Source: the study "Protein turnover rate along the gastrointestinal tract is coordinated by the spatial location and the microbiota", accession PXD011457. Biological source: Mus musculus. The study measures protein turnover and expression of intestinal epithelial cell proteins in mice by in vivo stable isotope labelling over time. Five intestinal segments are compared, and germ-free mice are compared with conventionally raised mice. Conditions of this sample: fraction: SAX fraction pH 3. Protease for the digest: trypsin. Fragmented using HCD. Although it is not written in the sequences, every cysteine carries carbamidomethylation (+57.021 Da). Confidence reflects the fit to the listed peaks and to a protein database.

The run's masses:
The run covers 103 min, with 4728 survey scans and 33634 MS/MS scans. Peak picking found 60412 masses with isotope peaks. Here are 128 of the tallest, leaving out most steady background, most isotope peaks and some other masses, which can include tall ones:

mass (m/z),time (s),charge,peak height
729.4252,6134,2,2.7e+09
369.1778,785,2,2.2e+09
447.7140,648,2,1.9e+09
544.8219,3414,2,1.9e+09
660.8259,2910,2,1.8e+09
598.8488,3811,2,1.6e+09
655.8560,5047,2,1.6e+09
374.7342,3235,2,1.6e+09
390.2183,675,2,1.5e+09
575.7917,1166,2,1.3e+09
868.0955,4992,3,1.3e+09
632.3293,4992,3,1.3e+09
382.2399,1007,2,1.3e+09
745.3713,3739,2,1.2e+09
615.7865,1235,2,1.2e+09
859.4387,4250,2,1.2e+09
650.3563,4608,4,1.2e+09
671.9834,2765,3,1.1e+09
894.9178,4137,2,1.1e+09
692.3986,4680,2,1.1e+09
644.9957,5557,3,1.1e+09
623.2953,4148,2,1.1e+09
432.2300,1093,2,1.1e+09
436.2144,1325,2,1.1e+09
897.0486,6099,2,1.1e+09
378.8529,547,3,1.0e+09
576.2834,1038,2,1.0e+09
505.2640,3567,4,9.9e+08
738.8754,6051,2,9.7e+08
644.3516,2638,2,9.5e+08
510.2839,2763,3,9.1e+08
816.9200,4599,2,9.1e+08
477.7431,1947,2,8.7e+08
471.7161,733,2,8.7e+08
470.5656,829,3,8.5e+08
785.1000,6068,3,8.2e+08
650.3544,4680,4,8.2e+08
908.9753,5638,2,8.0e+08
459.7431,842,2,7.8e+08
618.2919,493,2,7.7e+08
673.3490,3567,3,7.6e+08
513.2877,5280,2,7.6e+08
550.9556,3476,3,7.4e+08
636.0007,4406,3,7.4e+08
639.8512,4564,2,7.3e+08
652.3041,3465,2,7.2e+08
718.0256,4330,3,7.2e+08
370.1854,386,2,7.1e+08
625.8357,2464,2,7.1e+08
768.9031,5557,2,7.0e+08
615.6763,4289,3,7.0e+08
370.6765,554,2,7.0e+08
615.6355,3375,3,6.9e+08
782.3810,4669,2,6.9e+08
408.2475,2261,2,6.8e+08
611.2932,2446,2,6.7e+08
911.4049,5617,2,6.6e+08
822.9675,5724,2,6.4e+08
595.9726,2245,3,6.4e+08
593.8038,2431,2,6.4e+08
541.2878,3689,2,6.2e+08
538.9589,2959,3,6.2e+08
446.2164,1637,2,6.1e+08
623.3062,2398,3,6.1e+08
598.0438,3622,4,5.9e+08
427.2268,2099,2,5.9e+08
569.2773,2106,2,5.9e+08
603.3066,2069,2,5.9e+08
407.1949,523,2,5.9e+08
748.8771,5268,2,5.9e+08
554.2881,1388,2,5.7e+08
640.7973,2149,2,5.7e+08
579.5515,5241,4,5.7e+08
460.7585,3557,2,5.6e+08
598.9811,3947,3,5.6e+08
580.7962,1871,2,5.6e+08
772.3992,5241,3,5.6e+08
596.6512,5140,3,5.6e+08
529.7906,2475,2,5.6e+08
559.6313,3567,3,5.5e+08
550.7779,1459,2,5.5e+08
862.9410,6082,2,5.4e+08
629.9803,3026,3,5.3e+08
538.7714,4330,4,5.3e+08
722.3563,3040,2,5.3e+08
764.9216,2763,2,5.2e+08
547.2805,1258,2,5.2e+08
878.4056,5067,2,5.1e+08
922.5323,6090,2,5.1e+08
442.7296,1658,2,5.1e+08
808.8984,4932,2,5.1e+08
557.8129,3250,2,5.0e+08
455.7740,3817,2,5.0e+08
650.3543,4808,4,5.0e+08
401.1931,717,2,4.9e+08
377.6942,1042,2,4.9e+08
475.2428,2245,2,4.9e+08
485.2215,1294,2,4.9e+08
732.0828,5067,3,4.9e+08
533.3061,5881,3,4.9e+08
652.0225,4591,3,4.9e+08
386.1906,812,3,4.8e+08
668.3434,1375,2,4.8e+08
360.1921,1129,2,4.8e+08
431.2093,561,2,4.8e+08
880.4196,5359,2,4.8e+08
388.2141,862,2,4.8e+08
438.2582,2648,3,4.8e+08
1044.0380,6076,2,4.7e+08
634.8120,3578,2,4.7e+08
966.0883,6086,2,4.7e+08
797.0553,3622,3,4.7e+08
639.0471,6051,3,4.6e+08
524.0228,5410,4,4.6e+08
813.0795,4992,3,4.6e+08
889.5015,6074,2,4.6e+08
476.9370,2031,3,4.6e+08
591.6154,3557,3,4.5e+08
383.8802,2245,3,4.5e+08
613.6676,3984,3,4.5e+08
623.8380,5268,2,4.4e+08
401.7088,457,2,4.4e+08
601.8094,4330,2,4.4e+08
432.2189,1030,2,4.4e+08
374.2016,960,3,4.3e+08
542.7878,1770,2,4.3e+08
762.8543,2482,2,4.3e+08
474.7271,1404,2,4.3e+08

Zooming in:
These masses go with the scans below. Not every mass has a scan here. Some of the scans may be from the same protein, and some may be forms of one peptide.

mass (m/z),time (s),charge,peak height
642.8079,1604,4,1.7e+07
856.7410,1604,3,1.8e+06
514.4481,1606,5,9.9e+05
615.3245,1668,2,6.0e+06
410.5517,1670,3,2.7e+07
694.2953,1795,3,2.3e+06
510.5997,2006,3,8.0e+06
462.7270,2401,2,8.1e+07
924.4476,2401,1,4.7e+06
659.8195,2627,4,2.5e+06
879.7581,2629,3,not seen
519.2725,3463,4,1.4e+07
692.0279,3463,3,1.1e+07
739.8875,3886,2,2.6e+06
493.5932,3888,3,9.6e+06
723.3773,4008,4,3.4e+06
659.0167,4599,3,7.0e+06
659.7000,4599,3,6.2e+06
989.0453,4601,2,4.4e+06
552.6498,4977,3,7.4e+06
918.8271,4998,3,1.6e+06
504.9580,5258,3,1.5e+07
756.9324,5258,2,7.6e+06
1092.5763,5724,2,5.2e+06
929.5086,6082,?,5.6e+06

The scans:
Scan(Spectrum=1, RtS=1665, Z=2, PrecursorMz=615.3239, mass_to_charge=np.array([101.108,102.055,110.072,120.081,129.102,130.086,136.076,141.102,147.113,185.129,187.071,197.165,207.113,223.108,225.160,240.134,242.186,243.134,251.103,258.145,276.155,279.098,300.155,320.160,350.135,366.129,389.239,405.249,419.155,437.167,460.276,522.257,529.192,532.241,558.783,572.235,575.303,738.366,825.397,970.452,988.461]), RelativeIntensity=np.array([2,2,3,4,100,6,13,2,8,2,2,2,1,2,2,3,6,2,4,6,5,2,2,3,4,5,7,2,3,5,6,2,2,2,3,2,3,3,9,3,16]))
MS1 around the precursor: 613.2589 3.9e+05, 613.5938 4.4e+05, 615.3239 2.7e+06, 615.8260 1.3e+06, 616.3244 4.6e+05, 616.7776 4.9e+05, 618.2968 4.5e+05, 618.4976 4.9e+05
Matches:
- IKYSYDALEK (very strong, 99%)
Source protein: Endoplasmic reticulum transmembrane helix translocase (Atp13a1, Q9EPE9)
Matched peaks:
imm K 101.108
imm E 102.055
y1-H2O 129.102
y1-NH3 130.086
imm Y 136.076
y1 147.113
b2-NH3 225.160
b2 242.186
y2-H2O 258.145
y2 276.155
internal DAL 300.155
internal YDA 350.135
internal SYD 366.129
y3 389.239
b3 405.249
internal SYDA 437.167
y4 460.276
internal YSYD 529.192
y9²⁺ 558.783
y5 575.303
y6 738.366
y7 825.397
y8-H2O 970.452
y8 988.461

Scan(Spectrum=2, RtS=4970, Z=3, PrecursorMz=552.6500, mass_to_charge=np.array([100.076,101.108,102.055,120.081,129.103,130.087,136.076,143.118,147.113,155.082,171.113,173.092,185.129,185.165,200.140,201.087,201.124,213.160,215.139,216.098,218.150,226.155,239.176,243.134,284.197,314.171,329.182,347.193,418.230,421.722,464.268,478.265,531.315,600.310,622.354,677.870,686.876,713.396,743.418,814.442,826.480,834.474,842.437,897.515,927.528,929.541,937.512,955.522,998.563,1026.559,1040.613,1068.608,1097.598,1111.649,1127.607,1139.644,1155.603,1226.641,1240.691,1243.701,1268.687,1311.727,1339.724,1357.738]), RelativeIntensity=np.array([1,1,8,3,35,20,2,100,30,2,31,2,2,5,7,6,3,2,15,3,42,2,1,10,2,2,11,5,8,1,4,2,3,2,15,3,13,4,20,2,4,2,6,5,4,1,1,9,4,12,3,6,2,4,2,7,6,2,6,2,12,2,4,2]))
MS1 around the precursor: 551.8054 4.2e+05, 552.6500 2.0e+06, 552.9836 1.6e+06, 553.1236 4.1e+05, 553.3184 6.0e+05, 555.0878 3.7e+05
Matches:
- AVLESQVRELLAEAK (very strong, 99%)
Source protein: Cytospin-B (Specc1, Q5SXY1)
Matched peaks:
imm K 101.108
imm E 102.055
y1-H2O 129.103
y1-NH3 130.087
a2 143.118
y1 147.113
b2 171.113
internal AE-CO 173.092
internal LA 185.129
internal VL-CO 185.165
y2-H2O 200.140
internal AE 201.087
y2-NH3 201.124
internal VL 213.160
internal LE-CO 215.139
internal SQ 216.098
y2 218.150
internal LE 243.134
b3 284.197
internal LAE 314.171
y3-H2O 329.182
y3 347.193
y4 418.230
y5 531.315
y11²⁺ 622.354
y12-H2O²⁺ 677.870
y12²⁺ 686.876
y13²⁺ 743.418
y8 929.541
y10-NH3 1139.644
y11 1243.701

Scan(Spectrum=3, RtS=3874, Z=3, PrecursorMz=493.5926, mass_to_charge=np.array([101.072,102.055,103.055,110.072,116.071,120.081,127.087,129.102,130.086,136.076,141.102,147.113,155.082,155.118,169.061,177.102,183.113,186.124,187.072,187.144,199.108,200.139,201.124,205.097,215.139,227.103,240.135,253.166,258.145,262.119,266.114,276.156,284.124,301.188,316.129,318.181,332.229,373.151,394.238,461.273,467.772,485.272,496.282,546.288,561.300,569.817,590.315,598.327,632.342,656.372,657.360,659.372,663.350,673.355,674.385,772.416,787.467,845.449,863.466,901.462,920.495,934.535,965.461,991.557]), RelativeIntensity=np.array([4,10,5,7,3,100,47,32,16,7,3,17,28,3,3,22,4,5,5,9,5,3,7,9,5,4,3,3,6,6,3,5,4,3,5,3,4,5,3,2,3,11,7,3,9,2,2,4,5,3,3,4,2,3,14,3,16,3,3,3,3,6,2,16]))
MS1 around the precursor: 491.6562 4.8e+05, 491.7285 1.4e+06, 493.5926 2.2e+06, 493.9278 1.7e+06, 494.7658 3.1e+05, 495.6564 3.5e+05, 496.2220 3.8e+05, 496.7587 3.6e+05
Matches:
- GPEGFGFLLREEK (very strong, 99%)
Source protein: Na(+)/H(+) exchange regulatory cofactor NHE-RF4 (Nherf4, Q99MJ6)
Matched peaks:
imm E 102.055
imm F 120.081
a2 127.087
y1-H2O 129.102
y1-NH3 130.086
y1 147.113
b2 155.082
internal EG-H2O 169.061
internal GF-CO 177.102
internal EG 187.072
internal PE-CO 199.108
internal GF 205.097
internal PE 227.103
y2-H2O 258.145
internal GFG 262.119
b3-H2O 266.114
y2 276.156
b3 284.124
internal GFL 318.181
y6²⁺ 394.238
y7²⁺ 467.772
y8²⁺ 496.282
y4 561.300
y9²⁺ 569.817
y10²⁺ 598.327
y5-H2O 656.372
y5-NH3 657.360
y5 674.385
y6 787.467
y7 934.535
y8 991.557

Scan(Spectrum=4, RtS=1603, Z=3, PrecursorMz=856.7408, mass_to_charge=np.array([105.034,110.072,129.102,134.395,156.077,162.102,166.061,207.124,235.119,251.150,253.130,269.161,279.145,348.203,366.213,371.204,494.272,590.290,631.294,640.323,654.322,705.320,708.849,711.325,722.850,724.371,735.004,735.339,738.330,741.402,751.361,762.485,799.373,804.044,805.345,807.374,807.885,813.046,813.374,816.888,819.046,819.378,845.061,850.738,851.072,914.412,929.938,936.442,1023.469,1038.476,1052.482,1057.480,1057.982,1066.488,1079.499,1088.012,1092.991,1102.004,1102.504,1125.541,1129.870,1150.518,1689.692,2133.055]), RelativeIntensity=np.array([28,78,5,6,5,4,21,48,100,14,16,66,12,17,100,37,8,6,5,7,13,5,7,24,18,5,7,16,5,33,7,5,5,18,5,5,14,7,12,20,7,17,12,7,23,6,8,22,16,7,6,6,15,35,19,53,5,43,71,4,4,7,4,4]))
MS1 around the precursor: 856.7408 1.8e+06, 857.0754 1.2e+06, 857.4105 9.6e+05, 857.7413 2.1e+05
Matches:
- IRRAEDSYTSQHTSPESEGAPHL (very strong, 99%)
Source protein: Epidermal growth factor receptor kinase substrate 8-like protein 2 (Eps8l2, Q99K30)
Matched peaks:
imm H 110.072
internal PH-CO 207.124
internal PH 235.119
y2-H2O 251.150
y2 269.161
y3-H2O 348.203
y3 366.213
b6²⁺ 371.204
y5 494.272
b10²⁺ 590.290
y12²⁺ 631.294
b11²⁺ 654.322
b12²⁺ 722.850
b6-NH3 724.371
b6 741.402
b14-H2O²⁺ 807.885
b14²⁺ 816.888
y22³⁺ 819.046
y22³⁺ 13C 819.378
p-H2O³⁺ 850.738
p-NH3³⁺ 851.072
y17²⁺ 914.412
b16²⁺ 929.938
y9 936.442
y10 1023.469
b19-H2O²⁺ 1057.480
b19-NH3²⁺ 1057.982
b19²⁺ 1066.488
b20-H2O²⁺ 1092.991
b20²⁺ 1102.004
b20²⁺ 13C 1102.504

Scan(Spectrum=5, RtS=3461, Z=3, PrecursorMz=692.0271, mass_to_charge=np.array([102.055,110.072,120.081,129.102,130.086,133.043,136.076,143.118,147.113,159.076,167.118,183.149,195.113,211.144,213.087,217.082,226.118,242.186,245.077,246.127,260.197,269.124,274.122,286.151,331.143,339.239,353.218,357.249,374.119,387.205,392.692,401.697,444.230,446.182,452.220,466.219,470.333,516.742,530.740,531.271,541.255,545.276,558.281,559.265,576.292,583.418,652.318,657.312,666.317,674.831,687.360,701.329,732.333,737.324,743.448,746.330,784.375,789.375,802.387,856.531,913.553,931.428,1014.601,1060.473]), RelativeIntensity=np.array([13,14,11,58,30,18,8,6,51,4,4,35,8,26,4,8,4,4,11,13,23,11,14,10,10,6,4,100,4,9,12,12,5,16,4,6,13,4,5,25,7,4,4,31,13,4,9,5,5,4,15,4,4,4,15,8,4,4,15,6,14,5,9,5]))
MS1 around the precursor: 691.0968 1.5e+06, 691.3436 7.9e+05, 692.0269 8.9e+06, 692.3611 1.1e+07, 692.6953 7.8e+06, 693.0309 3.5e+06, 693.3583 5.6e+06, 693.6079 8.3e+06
Matches:
- ERCIKDEETGLCLLPLK (very strong, 99%)
Source protein: Desmoplakin (Dsp, E9Q557)
Matched peaks:
a1 102.055
y1-H2O 129.102
y1-NH3 130.086
imm C(cam) 133.043
y1 147.113
internal TG 159.076
internal LP-CO 183.149
internal LP 211.144
internal DE-CO 217.082
y2-H2O 242.186
internal DE 245.077
internal CI-CO 246.127
y2 260.197
b2-NH3 269.124
internal CI 274.122
b2 286.151
internal GLC 331.143
y3-H2O 339.239
y3 357.249
internal DEE 374.119
internal LCL 387.205
b6-H2O²⁺ 392.692
b6²⁺ 401.697
internal GLCL 444.230
b3 446.182
b7²⁺ 466.219
y4 470.333
b8²⁺ 530.740
a4 531.271
b4-H2O 541.255
b4 559.265
y5 583.418
b11-H2O²⁺ 657.312
b11²⁺ 666.317
b5 687.360
b12-H2O²⁺ 737.324
y6 743.448
b12²⁺ 746.330
b6-H2O 784.375
b6 802.387
y7 856.531
y8 913.553
b7 931.428
y9 1014.601
b8 1060.473

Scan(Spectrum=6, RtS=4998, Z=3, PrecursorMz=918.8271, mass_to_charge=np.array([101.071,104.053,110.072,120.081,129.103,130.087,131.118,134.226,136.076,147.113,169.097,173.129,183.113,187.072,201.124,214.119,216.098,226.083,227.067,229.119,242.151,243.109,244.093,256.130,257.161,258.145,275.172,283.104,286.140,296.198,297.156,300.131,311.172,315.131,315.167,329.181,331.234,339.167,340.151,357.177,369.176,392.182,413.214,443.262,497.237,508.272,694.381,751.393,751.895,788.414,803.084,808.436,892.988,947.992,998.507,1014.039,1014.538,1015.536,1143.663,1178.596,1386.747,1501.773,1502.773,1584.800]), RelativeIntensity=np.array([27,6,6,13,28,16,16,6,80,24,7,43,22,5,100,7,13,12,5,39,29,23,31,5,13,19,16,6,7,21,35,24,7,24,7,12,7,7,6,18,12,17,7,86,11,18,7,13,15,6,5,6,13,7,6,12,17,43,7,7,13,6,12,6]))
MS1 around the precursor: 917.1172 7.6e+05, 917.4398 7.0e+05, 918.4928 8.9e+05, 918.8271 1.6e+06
Matches:
- LSLQDAVNQGLIDQDMATRLKPAQK picked at isotope +1 (strong, 90%)
Source protein: Desmoplakin (Dsp, E9Q557)
Matched peaks:
imm Q 101.071
imm M 104.053
y1-H2O 129.103
y1-NH3 130.087
y1 147.113
a2 173.129
b2-H2O 183.113
b2 201.124
y2-H2O 257.161
y2-NH3 258.145
y2 275.172
internal DAV 286.140
b3-H2O 296.198
internal PAQ 297.156
internal NQG 300.131
internal QDA 315.131
y3-NH3 329.181
internal LQD 357.177
internal AVNQ 413.214
y4 443.262
y13²⁺ 751.393
y13²⁺ 13C 751.895
y16²⁺ 892.988
y18²⁺ 1014.039
y18²⁺ 13C 1014.538
y10 1143.663
y12 1386.747
y13 1501.773
y13 13C 1502.773

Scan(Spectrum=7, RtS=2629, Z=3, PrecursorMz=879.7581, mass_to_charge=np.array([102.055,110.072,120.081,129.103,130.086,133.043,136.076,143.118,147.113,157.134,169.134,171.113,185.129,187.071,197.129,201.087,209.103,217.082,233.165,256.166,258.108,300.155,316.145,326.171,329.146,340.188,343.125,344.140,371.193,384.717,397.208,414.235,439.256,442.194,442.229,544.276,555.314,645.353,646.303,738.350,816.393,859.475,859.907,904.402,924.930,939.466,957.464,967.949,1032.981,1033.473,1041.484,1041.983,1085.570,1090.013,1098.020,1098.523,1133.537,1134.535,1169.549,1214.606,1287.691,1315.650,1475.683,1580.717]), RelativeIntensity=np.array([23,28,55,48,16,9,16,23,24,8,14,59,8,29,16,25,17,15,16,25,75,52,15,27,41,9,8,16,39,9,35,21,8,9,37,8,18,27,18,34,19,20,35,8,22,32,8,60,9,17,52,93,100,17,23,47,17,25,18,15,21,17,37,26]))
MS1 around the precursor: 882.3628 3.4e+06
Matches:
- LGEAALFSESGVCTEPEERGQGGKK picked at isotope +1 (very strong, 99%)
Source protein: Uncharacterized protein FLJ45252 homolog (Q6PIU9)
Matched peaks:
imm E 102.055
imm F 120.081
y1-H2O 129.103
y1-NH3 130.086
imm C(cam) 133.043
a2 143.118
y1 147.113
internal AL-CO 157.134
b2 171.113
internal AL 185.129
internal GE 187.071
internal EA 201.087
internal SE 217.082
internal AAL 256.166
internal GEA 258.108
b3 300.155
internal GEAA 329.146
b4 371.193
a5 414.235
b5 442.229
b6 555.314
y13²⁺ 738.350
y15²⁺ 816.393
y8 859.475
y16²⁺ 859.907
y18²⁺ 967.949
y19²⁺ 1041.484
y19²⁺ 13C 1041.983
y10 1085.570
y20²⁺ 1098.020
y20²⁺ 13C 1098.523
y21²⁺ 1133.537
y11 1214.606
y12 1315.650
y13 1475.683

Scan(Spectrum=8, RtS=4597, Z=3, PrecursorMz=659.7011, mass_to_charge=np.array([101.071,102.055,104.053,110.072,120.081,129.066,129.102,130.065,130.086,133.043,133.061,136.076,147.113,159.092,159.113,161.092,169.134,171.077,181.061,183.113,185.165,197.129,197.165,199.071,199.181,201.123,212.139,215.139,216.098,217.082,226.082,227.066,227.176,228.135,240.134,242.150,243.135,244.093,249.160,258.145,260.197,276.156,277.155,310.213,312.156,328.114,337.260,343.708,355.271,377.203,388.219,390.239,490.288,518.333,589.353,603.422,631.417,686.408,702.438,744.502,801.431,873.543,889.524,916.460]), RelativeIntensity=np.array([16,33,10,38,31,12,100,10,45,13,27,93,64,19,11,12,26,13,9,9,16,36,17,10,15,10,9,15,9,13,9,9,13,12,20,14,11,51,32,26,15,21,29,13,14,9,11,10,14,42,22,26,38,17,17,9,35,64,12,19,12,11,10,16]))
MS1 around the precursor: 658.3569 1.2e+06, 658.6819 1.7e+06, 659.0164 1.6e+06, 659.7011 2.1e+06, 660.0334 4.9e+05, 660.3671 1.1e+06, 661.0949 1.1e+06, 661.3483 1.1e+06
Matches:
- KLLYLLESTDDPVITEK (very strong, 99%)
Source protein: Armadillo repeat-containing protein 10 (Armc10, Q9D0L7)
Matched peaks:
imm E 102.055
y1-H2O 129.102
y1-NH3 130.086
imm Y 136.076
y1 147.113
b3-H2O²⁺ 169.134
internal PV 197.129
internal ES-H2O 199.071
internal LL-CO 199.181
internal IT 215.139
internal ES 217.082
internal LL 227.176
internal LE 243.135
internal LY-CO 249.160
y2-H2O 258.145
y2 276.156
internal LY 277.155
internal PVI 310.213
internal DPV 312.156
internal DDP 328.114
b3-H2O 337.260
y6²⁺ 343.708
b3 355.271
y3 377.203
internal LLY 390.239
y4 490.288
b4 518.333
y5 589.353
a5 603.422
b5 631.417
y6 686.408
b6 744.502
y7 801.431
b7 873.543
y8 916.460

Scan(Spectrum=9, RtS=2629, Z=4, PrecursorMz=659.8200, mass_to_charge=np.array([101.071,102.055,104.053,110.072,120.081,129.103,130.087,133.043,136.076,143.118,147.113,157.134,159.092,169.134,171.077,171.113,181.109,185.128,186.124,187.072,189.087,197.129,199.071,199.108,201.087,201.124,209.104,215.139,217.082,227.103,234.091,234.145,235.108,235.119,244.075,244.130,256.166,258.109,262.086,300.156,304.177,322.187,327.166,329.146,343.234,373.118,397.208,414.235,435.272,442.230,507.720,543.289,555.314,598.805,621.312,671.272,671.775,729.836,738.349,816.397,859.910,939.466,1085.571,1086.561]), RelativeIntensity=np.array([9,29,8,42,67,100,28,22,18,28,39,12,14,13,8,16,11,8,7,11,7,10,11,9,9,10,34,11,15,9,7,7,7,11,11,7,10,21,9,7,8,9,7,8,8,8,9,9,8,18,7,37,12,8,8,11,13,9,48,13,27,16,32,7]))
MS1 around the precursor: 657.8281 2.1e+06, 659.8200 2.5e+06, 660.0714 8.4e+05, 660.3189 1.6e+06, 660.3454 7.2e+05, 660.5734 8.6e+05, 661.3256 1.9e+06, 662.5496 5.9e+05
Matches:
- LGEAALFSESGVCTEPEERGQGGKK (strong, 90%)
Source protein: Uncharacterized protein FLJ45252 homolog (Q6PIU9)
Matched peaks:
imm Q 101.071
imm E 102.055
imm F 120.081
y1-H2O 129.103
y1-NH3 130.087
imm C(cam) 133.043
a2 143.118
y1 147.113
b2 171.113
internal SGV 244.130
internal AAL 256.166
internal GEA 258.109
b3 300.156
internal GEAA 329.146
a5 414.235
b5 442.230
y10²⁺ 543.289
b6 555.314
y11-H2O²⁺ 598.805
y13-NH3²⁺ 729.836
y13²⁺ 738.349
y15²⁺ 816.397
y16²⁺ 859.910
y10 1085.571

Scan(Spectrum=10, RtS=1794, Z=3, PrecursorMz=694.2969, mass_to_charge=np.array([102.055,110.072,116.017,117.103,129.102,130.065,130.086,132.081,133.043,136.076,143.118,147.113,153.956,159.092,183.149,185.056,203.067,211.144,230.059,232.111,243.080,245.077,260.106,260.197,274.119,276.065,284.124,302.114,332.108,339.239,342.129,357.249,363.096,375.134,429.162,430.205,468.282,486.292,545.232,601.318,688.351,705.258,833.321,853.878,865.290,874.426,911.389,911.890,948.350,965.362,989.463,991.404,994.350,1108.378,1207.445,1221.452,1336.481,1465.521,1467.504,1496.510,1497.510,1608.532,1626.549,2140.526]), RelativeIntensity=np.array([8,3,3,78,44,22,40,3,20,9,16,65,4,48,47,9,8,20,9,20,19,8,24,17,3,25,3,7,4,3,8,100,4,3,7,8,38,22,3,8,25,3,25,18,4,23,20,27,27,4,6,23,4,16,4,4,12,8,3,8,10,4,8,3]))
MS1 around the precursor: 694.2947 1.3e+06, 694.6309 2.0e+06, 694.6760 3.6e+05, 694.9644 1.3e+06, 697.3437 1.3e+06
Matches:
- VCDSARDCQDWSDEPIK (very strong, 99%)
Source protein: Low-density lipoprotein receptor (Ldlr, P35951)
Matched peaks:
imm E 102.055
y1-H2O 129.102
y1-NH3 130.086
imm C(cam) 133.043
y1 147.113
imm W 159.092
internal PI-CO 183.149
internal DS-H2O 185.056
internal DS 203.067
internal PI 211.144
a2 232.111
internal DE 245.077
b2 260.106
y2 260.197
internal WS 274.119
internal CD 276.065
internal DW 302.114
internal SDE 332.108
y3-H2O 339.239
internal DEP 342.129
y3 357.249
internal CDS 363.096
b3 375.134
internal SDEP 429.162
internal DSAR 430.205
y4-H2O 468.282
y4 486.292
y5 601.318
y6 688.351
y14²⁺ 853.878
y7 874.426
y15²⁺ 911.389
y15²⁺ 13C 911.890
y8 989.463
y16²⁺ 991.404
b10 1207.445

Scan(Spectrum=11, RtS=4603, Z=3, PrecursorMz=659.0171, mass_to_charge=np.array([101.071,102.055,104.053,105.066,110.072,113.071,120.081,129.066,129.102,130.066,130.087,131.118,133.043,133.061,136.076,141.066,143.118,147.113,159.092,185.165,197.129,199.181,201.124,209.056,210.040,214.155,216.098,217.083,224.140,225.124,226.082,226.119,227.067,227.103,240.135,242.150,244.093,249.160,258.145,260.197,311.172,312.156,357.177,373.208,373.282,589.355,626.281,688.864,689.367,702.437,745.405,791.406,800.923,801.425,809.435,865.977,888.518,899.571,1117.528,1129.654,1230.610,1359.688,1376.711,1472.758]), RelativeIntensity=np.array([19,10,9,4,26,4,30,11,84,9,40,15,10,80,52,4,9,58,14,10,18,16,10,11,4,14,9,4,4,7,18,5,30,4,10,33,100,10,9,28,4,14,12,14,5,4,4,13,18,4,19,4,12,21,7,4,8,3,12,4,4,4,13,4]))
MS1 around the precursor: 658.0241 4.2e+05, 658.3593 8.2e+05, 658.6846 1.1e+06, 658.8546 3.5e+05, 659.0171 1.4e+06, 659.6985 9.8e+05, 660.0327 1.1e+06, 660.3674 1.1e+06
Matches:
- DQLQLSCTELRQELLK picked at isotope +1 (very strong, 99%)
Source protein: Cytospin-B (Specc1, Q5SXY1)
Matched peaks:
imm Q 101.071
imm E 102.055
y1-H2O 129.102
y1-NH3 130.087
imm C(cam) 133.043
y1 147.113
a2 216.098
b2-H2O 226.082
b2-NH3 227.067
b2 244.093
y2 260.197
b3 357.177
y3 373.282
y11²⁺ 688.864
y11²⁺ 13C 689.367
y12²⁺ 745.405
y13-NH3²⁺ 800.923
y13-NH3²⁺ 13C 801.425
y13²⁺ 809.435
y14²⁺ 865.977
y7 899.571
y9 1129.654
y11-NH3 1359.688
y11 1376.711

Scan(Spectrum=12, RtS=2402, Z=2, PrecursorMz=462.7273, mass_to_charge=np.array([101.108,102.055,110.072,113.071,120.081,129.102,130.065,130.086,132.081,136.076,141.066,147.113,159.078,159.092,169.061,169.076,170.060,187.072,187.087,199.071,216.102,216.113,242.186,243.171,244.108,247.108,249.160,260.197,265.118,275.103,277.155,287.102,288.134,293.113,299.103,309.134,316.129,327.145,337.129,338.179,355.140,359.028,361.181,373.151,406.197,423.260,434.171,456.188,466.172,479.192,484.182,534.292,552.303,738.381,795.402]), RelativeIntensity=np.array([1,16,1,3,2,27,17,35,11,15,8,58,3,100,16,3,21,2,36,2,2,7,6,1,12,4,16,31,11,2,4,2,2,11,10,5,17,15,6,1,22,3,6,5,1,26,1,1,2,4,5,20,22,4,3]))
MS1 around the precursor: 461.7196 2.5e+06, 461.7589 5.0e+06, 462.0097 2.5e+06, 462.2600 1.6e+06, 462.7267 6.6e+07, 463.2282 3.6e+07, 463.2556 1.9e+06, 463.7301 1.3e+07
Matches:
- EGWEYLK (very strong, 99%)
Source protein: MICOS complex subunit MIC13 (Micos13, Q8R404)
Matched peaks:
imm K 101.108
a1 102.055
y1-H2O 129.102
y1-NH3 130.086
imm Y 136.076
y1 147.113
a2 159.078
imm W 159.092
b2-H2O 169.061
b2 187.072
internal GW-CO 216.113
y2-H2O 242.186
y2-NH3 243.171
internal GW 244.108
internal YL-CO 249.160
y2 260.197
internal EY-CO 265.118
internal EY-H2O 275.103
internal YL 277.155
internal WE-CO 288.134
internal EY 293.113
internal WE 316.129
b3-H2O 355.140
y5-NH3²⁺ 361.181
b3 373.151
internal EYL 406.197
y3 423.260
internal WEY 479.192
b4-H2O 484.182
y4-H2O 534.292
y4 552.303
y5 738.381
y6 795.402

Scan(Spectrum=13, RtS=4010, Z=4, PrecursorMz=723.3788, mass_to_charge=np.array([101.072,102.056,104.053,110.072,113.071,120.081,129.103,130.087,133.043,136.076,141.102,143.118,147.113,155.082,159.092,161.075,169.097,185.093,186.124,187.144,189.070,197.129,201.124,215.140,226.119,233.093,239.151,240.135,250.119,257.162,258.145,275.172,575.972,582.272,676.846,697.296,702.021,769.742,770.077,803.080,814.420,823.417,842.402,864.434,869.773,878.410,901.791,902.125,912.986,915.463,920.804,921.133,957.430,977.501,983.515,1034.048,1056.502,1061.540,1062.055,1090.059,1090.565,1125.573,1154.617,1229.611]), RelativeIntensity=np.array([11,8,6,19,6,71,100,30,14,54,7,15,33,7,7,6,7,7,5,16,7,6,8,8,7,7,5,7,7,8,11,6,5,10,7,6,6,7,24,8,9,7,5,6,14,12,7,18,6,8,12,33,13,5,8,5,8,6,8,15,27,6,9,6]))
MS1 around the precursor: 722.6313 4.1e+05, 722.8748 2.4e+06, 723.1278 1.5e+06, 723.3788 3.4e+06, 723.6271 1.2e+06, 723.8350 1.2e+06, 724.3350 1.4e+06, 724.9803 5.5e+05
Matches:
- KGPAEGVLTLRARPPSEGEFVDCFQK picked at isotope +2 (strong, 90%)
Source protein: Epidermal growth factor receptor kinase substrate 8-like protein 2 (Eps8l2, Q99K30)
Matched peaks:
imm Q 101.072
imm E 102.056
imm F 120.081
y1-H2O 129.103
y1-NH3 130.087
imm C(cam) 133.043
y1 147.113
b2-NH3 169.097
b2 186.124
internal GPA 226.119
y2-H2O 257.162
y2-NH3 258.145
y2 275.172
y4 582.272
y5 697.296
b22³⁺ 769.742
b22³⁺ 13C 770.077
y24³⁺ 901.791
y24³⁺ 13C 902.125
y25³⁺ 920.804
y25³⁺ 13C 921.133
y19²⁺ 1125.573

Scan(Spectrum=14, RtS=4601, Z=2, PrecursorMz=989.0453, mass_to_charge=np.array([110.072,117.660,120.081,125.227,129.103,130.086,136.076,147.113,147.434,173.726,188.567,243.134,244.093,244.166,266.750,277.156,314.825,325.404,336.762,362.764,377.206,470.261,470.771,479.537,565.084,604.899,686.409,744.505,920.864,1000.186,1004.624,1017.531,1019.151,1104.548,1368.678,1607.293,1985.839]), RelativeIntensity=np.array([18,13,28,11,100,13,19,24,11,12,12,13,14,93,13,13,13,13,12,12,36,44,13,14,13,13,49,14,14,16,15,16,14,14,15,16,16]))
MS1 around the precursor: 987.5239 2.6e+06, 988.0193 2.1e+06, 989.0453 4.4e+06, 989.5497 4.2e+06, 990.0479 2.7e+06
Same neutral mass as scan 8, at another charge and at about the same time. The peaks in common include that scan's b6, y1, y3 and y6.
Matches:
- KLLYLLESTDDPVITEK (strong, 90%)
Source protein: Armadillo repeat-containing protein 10 (Armc10, Q9D0L7)
Matched peaks:
y1-H2O 129.103
y1-NH3 130.086
imm Y 136.076
y1 147.113
y3 377.206
y6 686.409
b6 744.505
y10 1104.548

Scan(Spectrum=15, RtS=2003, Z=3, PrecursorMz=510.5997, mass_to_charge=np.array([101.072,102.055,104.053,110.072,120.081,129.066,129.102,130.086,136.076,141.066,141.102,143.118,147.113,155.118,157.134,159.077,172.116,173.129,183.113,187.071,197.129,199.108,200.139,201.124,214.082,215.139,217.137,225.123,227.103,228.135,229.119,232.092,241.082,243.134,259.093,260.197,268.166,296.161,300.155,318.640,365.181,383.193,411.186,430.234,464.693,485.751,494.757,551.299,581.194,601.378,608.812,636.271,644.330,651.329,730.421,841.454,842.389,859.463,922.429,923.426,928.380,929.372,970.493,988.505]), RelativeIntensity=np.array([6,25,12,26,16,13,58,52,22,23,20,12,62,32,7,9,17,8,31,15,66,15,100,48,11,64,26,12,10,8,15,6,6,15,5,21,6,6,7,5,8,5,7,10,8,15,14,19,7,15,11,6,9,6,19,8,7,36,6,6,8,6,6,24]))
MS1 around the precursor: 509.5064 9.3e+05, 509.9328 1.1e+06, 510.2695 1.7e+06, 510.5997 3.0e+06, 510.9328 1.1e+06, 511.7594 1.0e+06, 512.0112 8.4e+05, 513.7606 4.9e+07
Matches:
- ELADLEEENRALK (very strong, 99%)
Source protein: Cytospin-B (Specc1, Q5SXY1)
Matched peaks:
a1 102.055
y1-H2O 129.102
y1-NH3 130.086
y1 147.113
a2 215.139
b2-H2O 225.123
b2 243.134
y2 260.197
b3-H2O 296.161
internal LAD 300.155
b4-H2O 411.186
y7²⁺ 430.234
y8-H2O²⁺ 485.751
y8²⁺ 494.757
y9²⁺ 551.299
y5 601.378
y10²⁺ 608.812
y11²⁺ 644.330
y6 730.421
y7-H2O 841.454
y7 859.463
y8-H2O 970.493
y8 988.505

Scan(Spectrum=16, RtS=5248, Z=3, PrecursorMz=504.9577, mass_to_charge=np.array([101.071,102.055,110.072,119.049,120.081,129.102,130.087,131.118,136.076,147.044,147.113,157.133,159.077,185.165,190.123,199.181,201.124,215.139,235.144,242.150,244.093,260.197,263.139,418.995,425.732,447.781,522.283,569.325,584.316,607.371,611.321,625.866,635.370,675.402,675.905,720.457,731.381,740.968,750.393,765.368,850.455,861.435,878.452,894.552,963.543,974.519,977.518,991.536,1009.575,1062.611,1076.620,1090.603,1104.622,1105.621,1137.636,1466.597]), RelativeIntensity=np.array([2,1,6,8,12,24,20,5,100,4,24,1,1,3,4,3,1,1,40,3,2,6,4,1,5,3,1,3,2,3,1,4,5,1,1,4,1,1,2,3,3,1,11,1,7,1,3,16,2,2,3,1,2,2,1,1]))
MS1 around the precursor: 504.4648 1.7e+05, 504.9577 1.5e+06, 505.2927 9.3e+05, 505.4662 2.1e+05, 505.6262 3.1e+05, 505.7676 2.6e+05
Matches:
- YVLQDARFFLIK (very strong, 99%)
Source protein: YTH domain-containing protein 1 (Ythdc1, E9Q5K9)
Matched peaks:
imm Q 101.071
imm F 120.081
y1-H2O 129.102
y1-NH3 130.087
imm Y 136.076
y1 147.113
a2 235.144
internal LQ 242.150
internal QD 244.093
y2 260.197
b2 263.139
y7²⁺ 447.781
internal ARFF 522.283
y9²⁺ 569.325
y10²⁺ 625.866
y11²⁺ 675.402
y11²⁺ 13C 675.905
y7 894.552
y8 1009.575
y9 1137.636

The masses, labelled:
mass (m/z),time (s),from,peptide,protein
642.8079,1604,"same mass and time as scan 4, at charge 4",IRRAEDSYTSQHTSPESEGAPHL,Eps8l2
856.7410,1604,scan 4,IRRAEDSYTSQHTSPESEGAPHL,Eps8l2
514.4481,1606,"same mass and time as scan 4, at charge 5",IRRAEDSYTSQHTSPESEGAPHL,Eps8l2
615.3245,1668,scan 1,IKYSYDALEK,Atp13a1
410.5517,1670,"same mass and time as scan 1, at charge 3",IKYSYDALEK,Atp13a1
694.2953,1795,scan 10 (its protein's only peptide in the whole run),VCDSARDCQDWSDEPIK,Ldlr (rests on one peptide)
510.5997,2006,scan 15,ELADLEEENRALK,Specc1
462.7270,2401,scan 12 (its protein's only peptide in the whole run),EGWEYLK,Micos13 (rests on one peptide)
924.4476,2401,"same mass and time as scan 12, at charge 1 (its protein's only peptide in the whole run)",EGWEYLK,Micos13 (rests on one peptide)
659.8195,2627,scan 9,LGEAALFSESGVCTEPEERGQGGKK,Uncharacterized protein FLJ45252 homolog (Q6PIU9)
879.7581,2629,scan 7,LGEAALFSESGVCTEPEERGQGGKK picked at isotope +1,Uncharacterized protein FLJ45252 homolog (Q6PIU9)
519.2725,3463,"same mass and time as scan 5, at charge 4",ERCIKDEETGLCLLPLK,Dsp
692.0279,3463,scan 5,ERCIKDEETGLCLLPLK,Dsp
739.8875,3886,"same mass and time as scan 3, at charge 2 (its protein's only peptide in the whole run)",GPEGFGFLLREEK,Nherf4 (rests on one peptide)
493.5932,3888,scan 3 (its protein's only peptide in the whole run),GPEGFGFLLREEK,Nherf4 (rests on one peptide)
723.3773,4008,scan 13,KGPAEGVLTLRARPPSEGEFVDCFQK picked at isotope +2,Eps8l2
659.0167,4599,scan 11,DQLQLSCTELRQELLK picked at isotope +1,Specc1
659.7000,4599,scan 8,KLLYLLESTDDPVITEK,Armc10
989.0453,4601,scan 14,KLLYLLESTDDPVITEK,Armc10
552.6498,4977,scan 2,AVLESQVRELLAEAK,Specc1
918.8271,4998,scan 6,LSLQDAVNQGLIDQDMATRLKPAQK picked at isotope +1,Dsp
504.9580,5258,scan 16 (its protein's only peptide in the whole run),YVLQDARFFLIK,Ythdc1 (rests on one peptide)
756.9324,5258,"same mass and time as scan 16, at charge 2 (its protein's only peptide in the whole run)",YVLQDARFFLIK,Ythdc1 (rests on one peptide)
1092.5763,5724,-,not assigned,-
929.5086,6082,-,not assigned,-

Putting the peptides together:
- Scans 2, 11 and 15: 3 peptides of Cytospin-B (Specc1, Q5SXY1). These scans cover residues 163-177, 238-250 and 592-607 of its 1067 residues.
- Scans 4 and 13: 2 peptides of Epidermal growth factor receptor kinase substrate 8-like protein 2 (Eps8l2, Q99K30). These scans cover residues 298-323 and 707-729 of its 729 residues.
- Scans 5 and 6: 2 peptides of Desmoplakin (Dsp, E9Q557). These scans cover residues 2443-2459 and 2681-2705 of its 2883 residues.